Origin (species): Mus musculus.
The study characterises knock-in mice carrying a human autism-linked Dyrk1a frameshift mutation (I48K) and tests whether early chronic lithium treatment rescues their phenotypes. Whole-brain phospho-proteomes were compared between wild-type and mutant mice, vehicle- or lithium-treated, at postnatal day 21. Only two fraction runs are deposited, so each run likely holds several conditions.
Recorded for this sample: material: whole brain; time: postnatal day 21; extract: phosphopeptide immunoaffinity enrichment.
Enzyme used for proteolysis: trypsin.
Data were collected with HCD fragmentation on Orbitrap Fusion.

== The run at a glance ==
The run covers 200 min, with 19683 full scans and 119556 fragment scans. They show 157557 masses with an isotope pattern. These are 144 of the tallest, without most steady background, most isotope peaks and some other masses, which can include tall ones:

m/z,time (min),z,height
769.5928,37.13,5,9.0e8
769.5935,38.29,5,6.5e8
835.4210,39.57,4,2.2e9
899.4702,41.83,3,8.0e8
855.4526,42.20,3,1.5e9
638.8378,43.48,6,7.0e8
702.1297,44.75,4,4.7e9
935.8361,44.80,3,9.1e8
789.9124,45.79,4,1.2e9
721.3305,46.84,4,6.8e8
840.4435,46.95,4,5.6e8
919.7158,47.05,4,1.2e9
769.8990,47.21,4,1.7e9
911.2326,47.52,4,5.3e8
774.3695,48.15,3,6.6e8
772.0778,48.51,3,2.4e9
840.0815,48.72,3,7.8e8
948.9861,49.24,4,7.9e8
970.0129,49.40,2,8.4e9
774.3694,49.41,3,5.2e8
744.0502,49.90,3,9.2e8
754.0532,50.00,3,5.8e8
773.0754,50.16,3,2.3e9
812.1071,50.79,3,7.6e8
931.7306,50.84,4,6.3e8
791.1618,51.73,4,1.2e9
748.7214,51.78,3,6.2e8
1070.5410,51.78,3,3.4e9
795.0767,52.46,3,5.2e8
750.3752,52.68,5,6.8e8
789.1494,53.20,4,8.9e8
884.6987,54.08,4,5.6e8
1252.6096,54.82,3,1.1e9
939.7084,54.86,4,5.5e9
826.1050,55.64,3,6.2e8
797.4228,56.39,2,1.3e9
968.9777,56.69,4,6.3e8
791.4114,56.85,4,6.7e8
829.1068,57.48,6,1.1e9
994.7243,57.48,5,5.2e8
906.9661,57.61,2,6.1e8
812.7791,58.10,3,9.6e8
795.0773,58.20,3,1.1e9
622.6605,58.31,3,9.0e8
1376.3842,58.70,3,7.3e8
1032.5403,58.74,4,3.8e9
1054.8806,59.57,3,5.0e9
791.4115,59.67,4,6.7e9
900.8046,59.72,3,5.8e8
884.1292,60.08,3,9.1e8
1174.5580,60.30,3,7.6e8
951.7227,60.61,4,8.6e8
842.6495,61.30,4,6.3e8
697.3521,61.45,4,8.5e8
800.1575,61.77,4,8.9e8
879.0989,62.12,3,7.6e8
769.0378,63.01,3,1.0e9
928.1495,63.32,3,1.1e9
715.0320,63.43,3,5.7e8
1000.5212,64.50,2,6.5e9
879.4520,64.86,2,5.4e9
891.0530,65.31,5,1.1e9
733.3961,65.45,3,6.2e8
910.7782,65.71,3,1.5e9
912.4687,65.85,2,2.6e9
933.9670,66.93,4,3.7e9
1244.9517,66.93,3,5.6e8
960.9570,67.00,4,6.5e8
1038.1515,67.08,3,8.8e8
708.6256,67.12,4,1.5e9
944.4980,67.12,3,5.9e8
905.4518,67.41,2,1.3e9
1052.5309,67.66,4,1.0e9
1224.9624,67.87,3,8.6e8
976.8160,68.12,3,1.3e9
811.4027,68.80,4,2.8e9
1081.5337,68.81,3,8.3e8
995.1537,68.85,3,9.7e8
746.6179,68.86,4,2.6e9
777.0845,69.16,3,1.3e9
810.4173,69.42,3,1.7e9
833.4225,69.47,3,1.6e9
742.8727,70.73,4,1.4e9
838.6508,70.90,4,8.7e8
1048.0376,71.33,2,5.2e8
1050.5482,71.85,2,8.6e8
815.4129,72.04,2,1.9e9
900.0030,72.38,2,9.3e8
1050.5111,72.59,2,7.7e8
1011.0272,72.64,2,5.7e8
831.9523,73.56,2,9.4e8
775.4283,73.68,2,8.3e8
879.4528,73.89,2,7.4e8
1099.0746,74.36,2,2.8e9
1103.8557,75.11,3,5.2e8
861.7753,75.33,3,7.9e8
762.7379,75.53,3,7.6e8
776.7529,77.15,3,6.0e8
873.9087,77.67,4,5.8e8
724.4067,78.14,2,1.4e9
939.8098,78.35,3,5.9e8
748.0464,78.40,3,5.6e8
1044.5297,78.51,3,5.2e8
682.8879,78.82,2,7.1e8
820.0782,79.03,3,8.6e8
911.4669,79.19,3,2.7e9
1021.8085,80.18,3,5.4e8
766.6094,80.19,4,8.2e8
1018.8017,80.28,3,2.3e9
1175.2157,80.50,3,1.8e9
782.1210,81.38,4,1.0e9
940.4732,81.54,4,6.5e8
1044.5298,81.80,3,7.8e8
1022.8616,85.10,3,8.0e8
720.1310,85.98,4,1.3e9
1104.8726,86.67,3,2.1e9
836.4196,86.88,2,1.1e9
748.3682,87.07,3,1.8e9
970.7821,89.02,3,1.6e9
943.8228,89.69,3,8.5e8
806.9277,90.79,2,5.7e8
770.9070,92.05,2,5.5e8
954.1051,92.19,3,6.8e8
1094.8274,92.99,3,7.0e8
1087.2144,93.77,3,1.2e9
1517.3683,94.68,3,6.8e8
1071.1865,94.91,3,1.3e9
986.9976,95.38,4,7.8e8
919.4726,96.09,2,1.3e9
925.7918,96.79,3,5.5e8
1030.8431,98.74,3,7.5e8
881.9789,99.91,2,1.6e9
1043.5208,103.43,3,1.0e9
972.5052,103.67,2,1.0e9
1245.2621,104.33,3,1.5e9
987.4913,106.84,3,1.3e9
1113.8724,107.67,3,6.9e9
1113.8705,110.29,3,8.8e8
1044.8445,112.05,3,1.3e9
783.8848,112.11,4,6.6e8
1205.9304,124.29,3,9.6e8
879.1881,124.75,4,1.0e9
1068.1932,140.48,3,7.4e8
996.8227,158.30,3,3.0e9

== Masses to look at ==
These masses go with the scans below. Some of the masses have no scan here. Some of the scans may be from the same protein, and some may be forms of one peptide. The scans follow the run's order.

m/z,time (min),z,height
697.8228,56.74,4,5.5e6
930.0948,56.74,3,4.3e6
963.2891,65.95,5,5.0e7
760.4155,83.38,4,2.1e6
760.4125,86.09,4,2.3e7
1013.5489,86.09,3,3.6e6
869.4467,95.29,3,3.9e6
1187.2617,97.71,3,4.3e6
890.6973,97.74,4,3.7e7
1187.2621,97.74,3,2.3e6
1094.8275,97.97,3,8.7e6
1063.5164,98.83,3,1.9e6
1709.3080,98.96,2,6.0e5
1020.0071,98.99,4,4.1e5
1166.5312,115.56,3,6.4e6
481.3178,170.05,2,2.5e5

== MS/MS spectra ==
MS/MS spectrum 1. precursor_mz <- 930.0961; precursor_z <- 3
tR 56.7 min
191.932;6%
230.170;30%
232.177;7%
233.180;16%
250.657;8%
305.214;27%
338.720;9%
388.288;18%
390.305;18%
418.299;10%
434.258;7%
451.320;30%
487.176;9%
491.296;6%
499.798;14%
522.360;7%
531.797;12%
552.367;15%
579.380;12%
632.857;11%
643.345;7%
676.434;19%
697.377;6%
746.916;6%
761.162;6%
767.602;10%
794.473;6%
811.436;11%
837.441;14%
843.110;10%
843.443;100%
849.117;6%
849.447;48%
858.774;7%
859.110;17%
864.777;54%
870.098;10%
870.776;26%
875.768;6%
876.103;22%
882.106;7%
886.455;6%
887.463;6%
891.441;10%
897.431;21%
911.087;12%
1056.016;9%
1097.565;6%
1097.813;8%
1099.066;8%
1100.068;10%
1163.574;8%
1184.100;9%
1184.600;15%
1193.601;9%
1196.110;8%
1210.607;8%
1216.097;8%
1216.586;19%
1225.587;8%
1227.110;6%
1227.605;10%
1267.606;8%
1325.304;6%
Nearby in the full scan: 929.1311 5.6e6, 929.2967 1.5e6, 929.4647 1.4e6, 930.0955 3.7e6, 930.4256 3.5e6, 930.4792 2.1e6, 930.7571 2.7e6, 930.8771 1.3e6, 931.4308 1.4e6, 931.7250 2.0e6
Rank 1: [TMTpro]-IM[Oxidation]GFHRPGS[Phospho]GS[Phospho]EEENQTK[TMTpro]
Match confidence: very likely
Assignments: 305.214 intact tag, 390.305 a1, 418.299 b1, 451.320 y1, 531.797 b6 2+, 552.367 y2, 643.345 b9-H3PO4 2+, 794.473 y4, 897.431 p-H3PO4 3+

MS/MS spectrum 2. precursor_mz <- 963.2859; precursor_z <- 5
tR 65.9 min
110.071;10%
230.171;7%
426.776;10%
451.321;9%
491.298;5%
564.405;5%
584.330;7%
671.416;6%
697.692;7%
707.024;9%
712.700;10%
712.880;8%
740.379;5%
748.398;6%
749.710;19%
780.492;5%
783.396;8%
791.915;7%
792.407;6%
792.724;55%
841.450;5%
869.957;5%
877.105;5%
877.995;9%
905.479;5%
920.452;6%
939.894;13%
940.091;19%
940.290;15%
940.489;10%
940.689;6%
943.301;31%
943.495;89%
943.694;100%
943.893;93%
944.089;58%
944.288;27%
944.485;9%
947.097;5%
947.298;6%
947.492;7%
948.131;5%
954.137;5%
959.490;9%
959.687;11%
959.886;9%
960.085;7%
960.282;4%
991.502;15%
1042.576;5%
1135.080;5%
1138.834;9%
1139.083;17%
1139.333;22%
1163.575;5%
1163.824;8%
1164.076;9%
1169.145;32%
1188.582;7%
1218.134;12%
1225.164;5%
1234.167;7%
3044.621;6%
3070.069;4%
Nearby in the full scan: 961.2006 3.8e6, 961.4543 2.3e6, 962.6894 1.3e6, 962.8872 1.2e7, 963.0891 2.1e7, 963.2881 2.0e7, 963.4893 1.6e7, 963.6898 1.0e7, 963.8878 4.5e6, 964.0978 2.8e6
Rank 1: [TMTpro]-K[TMTpro]DEGEGAEASVGAGDHQEPGVETVGESAS[Phospho]K[TMTpro]ESELK[TMTpro] selected as M+2
Match confidence: toss-up
Other contenders: [TMTpro]-K[TMTpro]DEGEGAEASVGAGDHQEPGVETVGES[Phospho]ASK[TMTpro]ESELK[TMTpro] selected as M+2, long shot
The peaks do not settle the modification site.
Assignments (top candidate): 110.071 immonium H, 426.776 b2 2+, 451.321 y1, 491.298 b3 2+, 564.405 y2, 584.330 b5 2+, 671.416 y6 2+, 707.024 b16 3+, 712.880 b8 2+, 748.398 b9 2+, 749.710 b17 3+, 783.396 b10-NH3 2+, 791.915 b10 2+, 792.724 b18 3+, 841.450 b11 2+, 869.957 b12 2+, 877.105 b21 3+, 877.995 y11-H3PO4 2+, 905.479 b13 2+, 943.301 p-H3PO4 5+, 943.495 p-H3PO4 5+ M+1, 943.694 p-H3PO4 5+ M+2, 943.893 p-H3PO4 5+ M+3, 959.490 p-NH3 5+, 959.687 p-NH3 5+ M+1, 959.886 p-NH3 5+ M+2, 960.085 p-NH3 5+ M+3, 991.502 b15 2+, 1042.576 y14-H3PO4 2+, 1169.145 y17-H3PO4 2+, 1188.582 b18 2+, 1218.134 y17 2+

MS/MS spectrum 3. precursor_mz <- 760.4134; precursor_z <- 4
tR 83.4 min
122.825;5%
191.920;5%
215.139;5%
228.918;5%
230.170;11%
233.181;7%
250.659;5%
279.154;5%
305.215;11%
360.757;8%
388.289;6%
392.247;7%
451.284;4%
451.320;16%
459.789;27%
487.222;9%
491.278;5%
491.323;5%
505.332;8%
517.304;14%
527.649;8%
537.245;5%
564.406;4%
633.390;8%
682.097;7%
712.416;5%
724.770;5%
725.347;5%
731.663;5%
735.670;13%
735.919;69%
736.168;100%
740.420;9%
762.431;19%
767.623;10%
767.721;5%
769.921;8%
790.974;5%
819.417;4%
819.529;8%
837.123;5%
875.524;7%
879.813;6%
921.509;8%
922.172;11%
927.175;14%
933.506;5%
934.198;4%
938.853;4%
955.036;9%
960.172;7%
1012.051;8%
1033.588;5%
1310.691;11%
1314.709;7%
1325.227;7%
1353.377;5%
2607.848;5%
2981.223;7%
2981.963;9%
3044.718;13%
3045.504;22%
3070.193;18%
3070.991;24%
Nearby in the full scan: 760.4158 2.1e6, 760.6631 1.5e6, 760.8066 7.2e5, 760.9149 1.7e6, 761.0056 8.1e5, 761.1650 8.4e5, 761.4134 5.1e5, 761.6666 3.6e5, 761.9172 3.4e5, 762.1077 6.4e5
Rank 1: [TMTpro]-SIQEIQELDK[TMTpro]DDES[Phospho]LRK[TMTpro]
Match confidence: near certain
Assignments: 305.215 intact tag, 360.757 y3 2+, 392.247 b1, 451.320 y1, 459.789 y5-H3PO4 2+, 505.332 b2, 517.304 y6-H3PO4 2+, 633.390 b3, 735.919 p-H3PO4 4+, 736.168 p-H3PO4 4+ M+1, 762.431 b4, 790.974 y8-H3PO4 2+, 875.524 b5, 1012.051 b12 2+

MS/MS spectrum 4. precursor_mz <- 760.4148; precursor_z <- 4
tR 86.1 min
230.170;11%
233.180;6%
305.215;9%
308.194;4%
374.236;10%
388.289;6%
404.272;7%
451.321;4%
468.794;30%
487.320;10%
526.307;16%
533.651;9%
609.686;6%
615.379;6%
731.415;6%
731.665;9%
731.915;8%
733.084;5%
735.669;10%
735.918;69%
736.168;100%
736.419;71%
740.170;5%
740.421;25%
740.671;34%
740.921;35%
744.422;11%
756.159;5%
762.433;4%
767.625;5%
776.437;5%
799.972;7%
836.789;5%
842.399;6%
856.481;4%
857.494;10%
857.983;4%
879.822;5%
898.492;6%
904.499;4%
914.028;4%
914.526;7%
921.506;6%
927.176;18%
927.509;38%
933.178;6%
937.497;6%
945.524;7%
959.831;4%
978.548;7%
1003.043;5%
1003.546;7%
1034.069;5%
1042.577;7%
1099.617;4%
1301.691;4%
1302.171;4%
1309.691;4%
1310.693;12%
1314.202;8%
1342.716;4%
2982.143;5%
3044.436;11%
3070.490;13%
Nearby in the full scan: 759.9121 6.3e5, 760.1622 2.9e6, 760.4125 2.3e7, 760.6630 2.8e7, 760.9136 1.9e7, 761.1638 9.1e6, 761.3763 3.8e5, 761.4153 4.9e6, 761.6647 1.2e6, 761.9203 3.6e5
Rank 1: [TMTpro]-S[Phospho]IQEIQELDK[TMTpro]DDESLRK[TMTpro]
Match confidence: near certain
Assignments: 305.215 intact tag, 404.272 y4 2+, 451.321 y1, 468.794 y5 2+, 487.320 b2-H3PO4, 526.307 y6 2+, 533.651 y8 3+, 609.686 y10 3+, 615.379 b3-H3PO4, 733.084 y13 3+, 735.918 p-H3PO4 4+, 736.168 p-H3PO4 4+ M+1, 736.419 p-H3PO4 4+ M+2, 744.422 b4-H3PO4, 756.159 p-NH3 4+, 799.972 y8 2+, 842.399 b4, 856.481 y16 3+, 857.494 y9 2+, 914.028 y10 2+, 914.526 y10 2+ M+1, 945.524 b11-H3PO4 2+, 978.548 y11 2+, 1003.043 b12-H3PO4 2+, 1003.546 b12-H3PO4 2+ M+1, 1034.069 y12-NH3 2+, 1042.577 y12 2+, 1342.716 b9-H3PO4

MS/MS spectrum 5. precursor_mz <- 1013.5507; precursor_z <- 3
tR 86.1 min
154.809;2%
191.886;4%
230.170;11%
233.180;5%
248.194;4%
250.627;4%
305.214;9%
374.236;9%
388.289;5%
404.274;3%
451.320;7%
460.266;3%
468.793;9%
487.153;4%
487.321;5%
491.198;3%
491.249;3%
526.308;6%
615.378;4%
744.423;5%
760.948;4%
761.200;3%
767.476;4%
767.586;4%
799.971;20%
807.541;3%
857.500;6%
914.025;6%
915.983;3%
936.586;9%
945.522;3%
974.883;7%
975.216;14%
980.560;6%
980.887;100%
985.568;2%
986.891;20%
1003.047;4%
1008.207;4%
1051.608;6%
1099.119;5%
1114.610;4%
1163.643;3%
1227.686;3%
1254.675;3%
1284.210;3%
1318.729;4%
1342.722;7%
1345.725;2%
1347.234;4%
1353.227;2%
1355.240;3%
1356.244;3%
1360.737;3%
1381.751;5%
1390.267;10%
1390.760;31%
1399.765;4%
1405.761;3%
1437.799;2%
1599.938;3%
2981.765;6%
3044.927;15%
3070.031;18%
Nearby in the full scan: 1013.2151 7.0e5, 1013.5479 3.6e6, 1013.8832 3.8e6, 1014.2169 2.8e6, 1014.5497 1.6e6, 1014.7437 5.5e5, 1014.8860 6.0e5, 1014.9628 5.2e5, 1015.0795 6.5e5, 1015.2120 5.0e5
The same neutral mass as scan 4, in a different charge state and at about the same time. The peaks in common include that scan's y1, y4 2+, y5 2+, y6 2+, y8 2+ and y10 2+.
Rank 1: [TMTpro]-S[Phospho]IQEIQELDK[TMTpro]DDESLRK[TMTpro]
Match confidence: near certain
Assignments: 305.214 intact tag, 404.274 y4 2+, 451.320 y1, 468.793 y5 2+, 487.321 b2-H3PO4, 526.308 y6 2+, 615.378 b3-H3PO4, 744.423 b4-H3PO4, 799.971 y8 2+, 807.541 y4, 914.025 y10 2+, 936.586 y5, 945.522 b11-H3PO4 2+, 980.887 p-H3PO4 3+, 985.568 b6-H3PO4, 1003.047 b12-H3PO4 2+, 1051.608 y6, 1099.119 y13 2+, 1114.610 b7-H3PO4, 1163.643 y14 2+, 1227.686 y15 2+, 1284.210 y16 2+, 1342.722 b9-H3PO4

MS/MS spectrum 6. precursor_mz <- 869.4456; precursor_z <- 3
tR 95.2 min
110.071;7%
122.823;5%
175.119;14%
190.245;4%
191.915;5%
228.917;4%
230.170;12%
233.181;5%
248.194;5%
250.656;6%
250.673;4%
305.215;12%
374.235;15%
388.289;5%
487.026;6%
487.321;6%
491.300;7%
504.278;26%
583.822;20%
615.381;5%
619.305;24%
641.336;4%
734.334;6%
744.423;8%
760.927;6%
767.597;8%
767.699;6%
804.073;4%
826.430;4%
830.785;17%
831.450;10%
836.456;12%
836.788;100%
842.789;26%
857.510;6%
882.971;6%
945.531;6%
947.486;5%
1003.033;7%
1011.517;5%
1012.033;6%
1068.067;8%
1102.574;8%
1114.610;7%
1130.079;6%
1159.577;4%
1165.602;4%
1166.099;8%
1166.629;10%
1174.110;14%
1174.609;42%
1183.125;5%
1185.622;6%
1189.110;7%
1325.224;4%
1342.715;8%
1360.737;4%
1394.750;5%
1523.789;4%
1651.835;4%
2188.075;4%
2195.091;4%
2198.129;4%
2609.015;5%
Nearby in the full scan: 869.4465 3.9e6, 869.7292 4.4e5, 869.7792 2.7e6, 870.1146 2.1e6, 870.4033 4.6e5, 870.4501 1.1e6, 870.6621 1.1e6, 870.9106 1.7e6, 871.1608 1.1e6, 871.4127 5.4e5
Compared with scan 4, this peptide measures about 432.32 Da lighter. Moved by the same mass, divided by the ion's charge: that scan's y8 2+ to 583.822 (y7 2+ here), y9 2+ to 641.336 (y8 2+ here), y12 2+ to 826.430 (y11 2+ here).
Rank 1: [TMTpro]-S[Phospho]IQEIQELDK[TMTpro]DDESLR
Match confidence: near certain
Assignments: 175.119 y1, 305.215 intact tag, 487.321 b2-H3PO4, 504.278 y4, 583.822 y7 2+, 615.381 b3-H3PO4, 619.305 y5, 641.336 y8 2+, 734.334 y6, 744.423 b4-H3PO4, 826.430 y11 2+, 836.788 p-H3PO4 3+, 857.510 b5-H3PO4, 882.971 y12 2+, 945.531 b11-H3PO4 2+, 947.486 y13 2+, 1003.033 b12-H3PO4 2+, 1011.517 y14 2+, 1068.067 y15 2+, 1114.610 b7-H3PO4, 1166.629 y7, 1342.715 b9-H3PO4, 1394.750 y9, 1523.789 y10, 1651.835 y11

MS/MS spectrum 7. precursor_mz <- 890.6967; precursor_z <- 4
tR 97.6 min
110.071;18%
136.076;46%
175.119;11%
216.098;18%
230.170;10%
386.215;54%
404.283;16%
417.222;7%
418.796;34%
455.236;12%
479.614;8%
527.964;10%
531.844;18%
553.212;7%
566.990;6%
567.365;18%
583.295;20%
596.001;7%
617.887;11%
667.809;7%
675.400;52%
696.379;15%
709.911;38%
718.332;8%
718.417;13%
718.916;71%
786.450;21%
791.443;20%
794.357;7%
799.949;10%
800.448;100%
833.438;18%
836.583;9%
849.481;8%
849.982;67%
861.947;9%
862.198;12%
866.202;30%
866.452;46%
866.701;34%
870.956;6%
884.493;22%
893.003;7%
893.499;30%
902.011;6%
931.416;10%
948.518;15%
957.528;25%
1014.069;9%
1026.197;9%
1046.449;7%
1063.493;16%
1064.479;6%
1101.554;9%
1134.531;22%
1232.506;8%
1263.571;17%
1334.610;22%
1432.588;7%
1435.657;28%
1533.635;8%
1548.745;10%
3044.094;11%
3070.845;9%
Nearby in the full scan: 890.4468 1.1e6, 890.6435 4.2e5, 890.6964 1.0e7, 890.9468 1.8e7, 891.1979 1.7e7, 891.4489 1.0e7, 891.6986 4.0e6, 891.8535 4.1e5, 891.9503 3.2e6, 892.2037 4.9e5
Rank 1: [TMTpro]-VK[TMTpro]PEATDSYVSQLTAEADDHLQS[Phospho]PNR
Match confidence: near certain
Assignments: 110.071 immonium H, 136.076 immonium Y, 175.119 y1, 216.098 internal-SQ, 386.215 y3, 404.283 b1, 417.222 y7-H3PO4 2+, 418.796 b2 2+, 455.236 y4-H3PO4, 531.844 b4 2+, 553.212 y4, 567.365 b5 2+, 583.295 y5-H3PO4, 617.887 b6 2+, 667.809 y12-H3PO4 2+, 675.400 b7 2+, 696.379 y6-H3PO4, 709.911 b8-H2O 2+, 718.332 y13-H3PO4 2+, 718.916 b8 2+, 791.443 b9-H2O 2+, 794.357 y6, 800.448 b9 2+, 833.438 y7-H3PO4, 836.583 b2, 849.982 b10 2+, 866.202 p-H3PO4 4+, 866.452 p-H3PO4 4+ M+1, 866.701 p-H3PO4 4+ M+2, 884.493 b11-H2O 2+, 893.499 b11 2+, 931.416 y7, 948.518 b12-H2O 2+, 957.528 b12 2+, 1014.069 b13 2+, 1046.449 y8, 1063.493 y9-H3PO4, 1134.531 y10-H3PO4, 1232.506 y10, 1263.571 y11-H3PO4, 1334.610 y12-H3PO4, 1432.588 y12, 1435.657 y13-H3PO4, 1533.635 y13, 1548.745 y14-H3PO4

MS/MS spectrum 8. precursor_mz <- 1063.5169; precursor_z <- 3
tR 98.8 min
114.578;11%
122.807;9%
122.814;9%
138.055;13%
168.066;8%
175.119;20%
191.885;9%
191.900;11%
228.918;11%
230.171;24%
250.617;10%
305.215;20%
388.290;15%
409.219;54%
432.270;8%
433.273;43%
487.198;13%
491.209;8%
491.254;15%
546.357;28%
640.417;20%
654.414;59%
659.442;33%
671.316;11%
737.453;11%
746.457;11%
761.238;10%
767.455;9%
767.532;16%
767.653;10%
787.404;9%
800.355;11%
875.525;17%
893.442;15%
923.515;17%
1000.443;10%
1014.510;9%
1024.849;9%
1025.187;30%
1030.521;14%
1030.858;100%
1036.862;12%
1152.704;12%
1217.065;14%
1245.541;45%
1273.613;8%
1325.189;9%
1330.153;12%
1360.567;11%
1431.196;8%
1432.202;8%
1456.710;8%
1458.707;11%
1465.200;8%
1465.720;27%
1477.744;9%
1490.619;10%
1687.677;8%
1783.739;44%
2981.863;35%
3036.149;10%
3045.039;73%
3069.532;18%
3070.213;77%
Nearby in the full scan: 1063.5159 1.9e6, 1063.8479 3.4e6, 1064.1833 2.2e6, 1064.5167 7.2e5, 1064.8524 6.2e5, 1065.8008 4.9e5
Rank 1: [TMTpro]-QLISEK[TMTpro]PS[Phospho]QEDGSTAEEFDSFR
Match confidence: near certain
Assignments: 175.119 y1, 305.215 intact tag, 409.219 y3, 433.273 b1, 546.357 b2, 654.414 b6 2+, 659.442 b3, 671.316 y5, 737.453 b8-H3PO4 2+, 800.355 y6, 875.525 b5, 923.515 b11-H3PO4 2+, 1000.443 y8, 1030.858 p-H3PO4 3+, 1245.541 y11, 1360.567 y12, 1783.739 y16-H3PO4

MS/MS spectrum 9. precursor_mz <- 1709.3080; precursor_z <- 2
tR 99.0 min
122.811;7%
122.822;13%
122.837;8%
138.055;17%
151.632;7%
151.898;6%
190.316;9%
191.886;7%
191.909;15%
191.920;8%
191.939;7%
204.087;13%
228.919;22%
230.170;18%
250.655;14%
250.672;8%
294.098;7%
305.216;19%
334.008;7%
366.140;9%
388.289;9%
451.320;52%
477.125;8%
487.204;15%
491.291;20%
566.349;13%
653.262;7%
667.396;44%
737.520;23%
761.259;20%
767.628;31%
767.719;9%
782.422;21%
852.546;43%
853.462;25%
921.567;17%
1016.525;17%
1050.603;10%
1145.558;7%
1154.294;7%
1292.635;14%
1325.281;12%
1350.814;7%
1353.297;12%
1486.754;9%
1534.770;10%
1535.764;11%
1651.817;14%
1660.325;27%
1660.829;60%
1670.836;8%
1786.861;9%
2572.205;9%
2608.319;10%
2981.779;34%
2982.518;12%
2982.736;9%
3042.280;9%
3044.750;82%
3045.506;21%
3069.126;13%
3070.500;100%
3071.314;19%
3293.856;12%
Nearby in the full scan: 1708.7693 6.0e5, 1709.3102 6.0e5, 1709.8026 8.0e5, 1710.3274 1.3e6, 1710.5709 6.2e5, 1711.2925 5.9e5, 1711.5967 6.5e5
Rank 1: [TMTpro]-K[TMTpro]DS[Phospho]EGYSESPDLEFEYADTDK[TMTpro]
Match confidence: toss-up
Other contenders: [TMTpro]-K[TMTpro]DSEGYS[Phospho]ESPDLEFEYADTDK[TMTpro], long shot; [TMTpro]-K[TMTpro]DSEGYSES[Phospho]PDLEFEYADTDK[TMTpro], long shot
The peaks do not settle the modification site.
Assignments (top candidate): 305.216 intact tag, 451.320 y1, 566.349 y2, 667.396 y3, 737.520 b1, 782.422 y4, 852.546 b2, 853.462 y5, 921.567 b3-H3PO4, 1016.525 y6, 1050.603 b4-H3PO4, 1145.558 y7, 1292.635 y8, 1534.770 y10, 1535.764 y10 M+1, 1660.325 p-H3PO4 2+, 1660.829 p-H3PO4 2+ M+1

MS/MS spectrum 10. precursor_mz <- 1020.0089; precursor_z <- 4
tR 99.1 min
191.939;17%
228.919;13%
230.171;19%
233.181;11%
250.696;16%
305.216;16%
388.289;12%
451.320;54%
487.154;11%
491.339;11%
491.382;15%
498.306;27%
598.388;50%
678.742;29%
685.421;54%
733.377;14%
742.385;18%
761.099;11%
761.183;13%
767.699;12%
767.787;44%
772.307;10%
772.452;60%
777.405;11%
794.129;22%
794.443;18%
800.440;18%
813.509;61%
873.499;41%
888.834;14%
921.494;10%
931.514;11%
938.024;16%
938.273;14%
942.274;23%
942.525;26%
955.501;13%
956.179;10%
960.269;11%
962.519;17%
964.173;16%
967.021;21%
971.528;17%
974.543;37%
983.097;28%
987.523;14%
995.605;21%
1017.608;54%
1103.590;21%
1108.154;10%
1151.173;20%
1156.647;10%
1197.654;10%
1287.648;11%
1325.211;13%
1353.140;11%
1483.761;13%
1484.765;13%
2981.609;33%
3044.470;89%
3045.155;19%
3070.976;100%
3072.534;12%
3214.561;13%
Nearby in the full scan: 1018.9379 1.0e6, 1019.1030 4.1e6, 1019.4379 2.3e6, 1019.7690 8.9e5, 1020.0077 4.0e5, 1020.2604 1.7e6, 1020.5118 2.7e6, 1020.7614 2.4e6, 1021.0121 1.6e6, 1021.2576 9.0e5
Rank 1: [TMTpro]-EK[TMTpro]EPTK[TMTpro]PLES[Phospho]PT[Phospho]S[Phospho]PVSNETTSSFK[TMTpro]
Match confidence: likely
Other contenders: [TMTpro]-EK[TMTpro]EPTK[TMTpro]PLES[Phospho]PTS[Phospho]PVS[Phospho]NETTSSFK[TMTpro], long shot; [TMTpro]-EK[TMTpro]EPTK[TMTpro]PLES[Phospho]PT[Phospho]SPVS[Phospho]NETTSSFK[TMTpro], long shot
The peaks do not settle the modification site.
Assignments (top candidate): 305.216 intact tag, 451.320 y1, 498.306 b3 2+, 598.388 y2, 685.421 y3, 742.385 y11-NH3 2+, 772.452 y4, 813.509 b6 2+, 873.499 y5, 974.543 y6, 983.097 b9 2+, 995.605 b3, 1017.608 b10-H3PO4 2+, 1103.590 y7, 1156.647 b12-H3PO4 2+, 1287.648 y9-NH3, 1483.761 y11-NH3, 1484.765 y11-NH3 M+1

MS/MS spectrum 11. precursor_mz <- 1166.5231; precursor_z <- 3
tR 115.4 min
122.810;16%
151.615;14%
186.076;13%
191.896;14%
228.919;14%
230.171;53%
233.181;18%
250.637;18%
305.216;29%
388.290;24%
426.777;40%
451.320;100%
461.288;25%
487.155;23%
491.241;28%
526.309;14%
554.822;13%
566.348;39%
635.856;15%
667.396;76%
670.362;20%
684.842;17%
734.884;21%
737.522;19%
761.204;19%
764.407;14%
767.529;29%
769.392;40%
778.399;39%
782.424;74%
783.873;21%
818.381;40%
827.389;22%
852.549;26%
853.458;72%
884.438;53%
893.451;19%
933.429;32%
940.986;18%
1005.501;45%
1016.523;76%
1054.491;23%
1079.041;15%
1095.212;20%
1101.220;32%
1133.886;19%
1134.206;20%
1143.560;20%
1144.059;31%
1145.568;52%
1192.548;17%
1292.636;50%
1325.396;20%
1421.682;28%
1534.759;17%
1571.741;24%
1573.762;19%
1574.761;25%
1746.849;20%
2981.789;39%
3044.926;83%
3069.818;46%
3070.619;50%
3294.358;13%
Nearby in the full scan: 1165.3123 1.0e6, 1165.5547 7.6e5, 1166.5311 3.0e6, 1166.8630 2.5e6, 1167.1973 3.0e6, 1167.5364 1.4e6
Rank 1: [TMTpro]-K[TMTpro]DS[Phospho]EGYS[Phospho]ESPDLEFEYADTDK[TMTpro]
Match confidence: likely
Other contenders: [TMTpro]-K[TMTpro]DS[Phospho]EGYSES[Phospho]PDLEFEYADTDK[TMTpro], long shot
The peaks do not settle the modification site.
Assignments (top candidate): 305.216 intact tag, 426.777 b2 2+, 451.320 y1, 461.288 b3-H3PO4 2+, 566.348 y2, 635.856 b6-H3PO4 2+, 667.396 y3, 684.842 b6 2+, 737.522 b1, 764.407 y4-H2O, 782.424 y4, 783.873 b8-H3PO4 2+, 827.389 b9-H3PO4 2+, 852.549 b2, 853.458 y5, 933.429 b11-H3PO4 2+, 1016.523 y6, 1054.491 b13-H3PO4 2+, 1133.886 p-H3PO4 3+, 1145.568 y7, 1192.548 b15-H3PO4 2+, 1292.636 y8, 1421.682 y9, 1534.759 y10, 1746.849 y12

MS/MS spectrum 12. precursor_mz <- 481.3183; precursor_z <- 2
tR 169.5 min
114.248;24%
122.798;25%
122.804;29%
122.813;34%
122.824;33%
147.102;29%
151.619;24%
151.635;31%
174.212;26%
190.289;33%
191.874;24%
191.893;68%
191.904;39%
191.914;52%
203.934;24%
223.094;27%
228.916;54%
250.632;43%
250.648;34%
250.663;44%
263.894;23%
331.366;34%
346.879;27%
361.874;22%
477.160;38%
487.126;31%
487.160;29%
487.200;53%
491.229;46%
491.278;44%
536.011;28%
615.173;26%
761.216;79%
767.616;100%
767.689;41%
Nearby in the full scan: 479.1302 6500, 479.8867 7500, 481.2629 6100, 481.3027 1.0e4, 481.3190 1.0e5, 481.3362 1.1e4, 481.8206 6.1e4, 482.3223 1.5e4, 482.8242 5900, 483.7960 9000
Rank 1: none found

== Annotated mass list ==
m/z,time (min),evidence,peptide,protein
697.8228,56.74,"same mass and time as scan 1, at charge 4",[TMTpro]-IM[Oxidation]GFHRPGS[Phospho]GS[Phospho]EEENQTK[TMTpro],Camlg
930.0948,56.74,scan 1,[TMTpro]-IM[Oxidation]GFHRPGS[Phospho]GS[Phospho]EEENQTK[TMTpro],Camlg
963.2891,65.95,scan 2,[TMTpro]-K[TMTpro]DEGEGAEASVGAGDHQEPGVETVGESAS[Phospho]K[TMTpro]ESELK[TMTpro] selected as M+2 (site uncertain),Akap12
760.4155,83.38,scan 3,[TMTpro]-SIQEIQELDK[TMTpro]DDES[Phospho]LRK[TMTpro],Arhgdia
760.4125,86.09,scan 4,[TMTpro]-S[Phospho]IQEIQELDK[TMTpro]DDESLRK[TMTpro],Arhgdia
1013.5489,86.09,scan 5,[TMTpro]-S[Phospho]IQEIQELDK[TMTpro]DDESLRK[TMTpro],Arhgdia
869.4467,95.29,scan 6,[TMTpro]-S[Phospho]IQEIQELDK[TMTpro]DDESLR,Arhgdia
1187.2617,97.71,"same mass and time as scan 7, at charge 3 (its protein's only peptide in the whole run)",[TMTpro]-VK[TMTpro]PEATDSYVSQLTAEADDHLQS[Phospho]PNR,Adgrl2 (rests on one peptide)
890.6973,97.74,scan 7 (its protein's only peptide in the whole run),[TMTpro]-VK[TMTpro]PEATDSYVSQLTAEADDHLQS[Phospho]PNR,Adgrl2 (rests on one peptide)
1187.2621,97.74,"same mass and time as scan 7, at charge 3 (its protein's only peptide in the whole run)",[TMTpro]-VK[TMTpro]PEATDSYVSQLTAEADDHLQS[Phospho]PNR,Adgrl2 (rests on one peptide)
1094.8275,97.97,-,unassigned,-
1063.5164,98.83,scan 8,[TMTpro]-QLISEK[TMTpro]PS[Phospho]QEDGSTAEEFDSFR,Camlg
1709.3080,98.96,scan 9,[TMTpro]-K[TMTpro]DS[Phospho]EGYSESPDLEFEYADTDK[TMTpro] (site uncertain),Strip1
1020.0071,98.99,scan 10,[TMTpro]-EK[TMTpro]EPTK[TMTpro]PLES[Phospho]PT[Phospho]S[Phospho]PVSNETTSSFK[TMTpro] (site uncertain),Akap12
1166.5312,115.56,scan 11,[TMTpro]-K[TMTpro]DS[Phospho]EGYS[Phospho]ESPDLEFEYADTDK[TMTpro] (site uncertain),Strip1
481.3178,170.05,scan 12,unassigned,-

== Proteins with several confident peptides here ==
- Scans 1 and 8: 2 peptides of Guided entry of tail-anchored proteins factor CAMLG (Camlg, P49070). These scans cover residues 45-62 and 166-187 of its 294 residues.
- Scans 2 and 10: 2 peptides of A-kinase anchor protein 12 (Akap12, Q9WTQ5). These scans cover residues 185-219 and 261-284 of its 1684 residues.
- Scans 3, 4, 5 and 6: 2 peptides of Rho GDP-dissociation inhibitor 1 (Arhgdia, Q99PT1). These scans cover residues 34-50 of its 204 residues.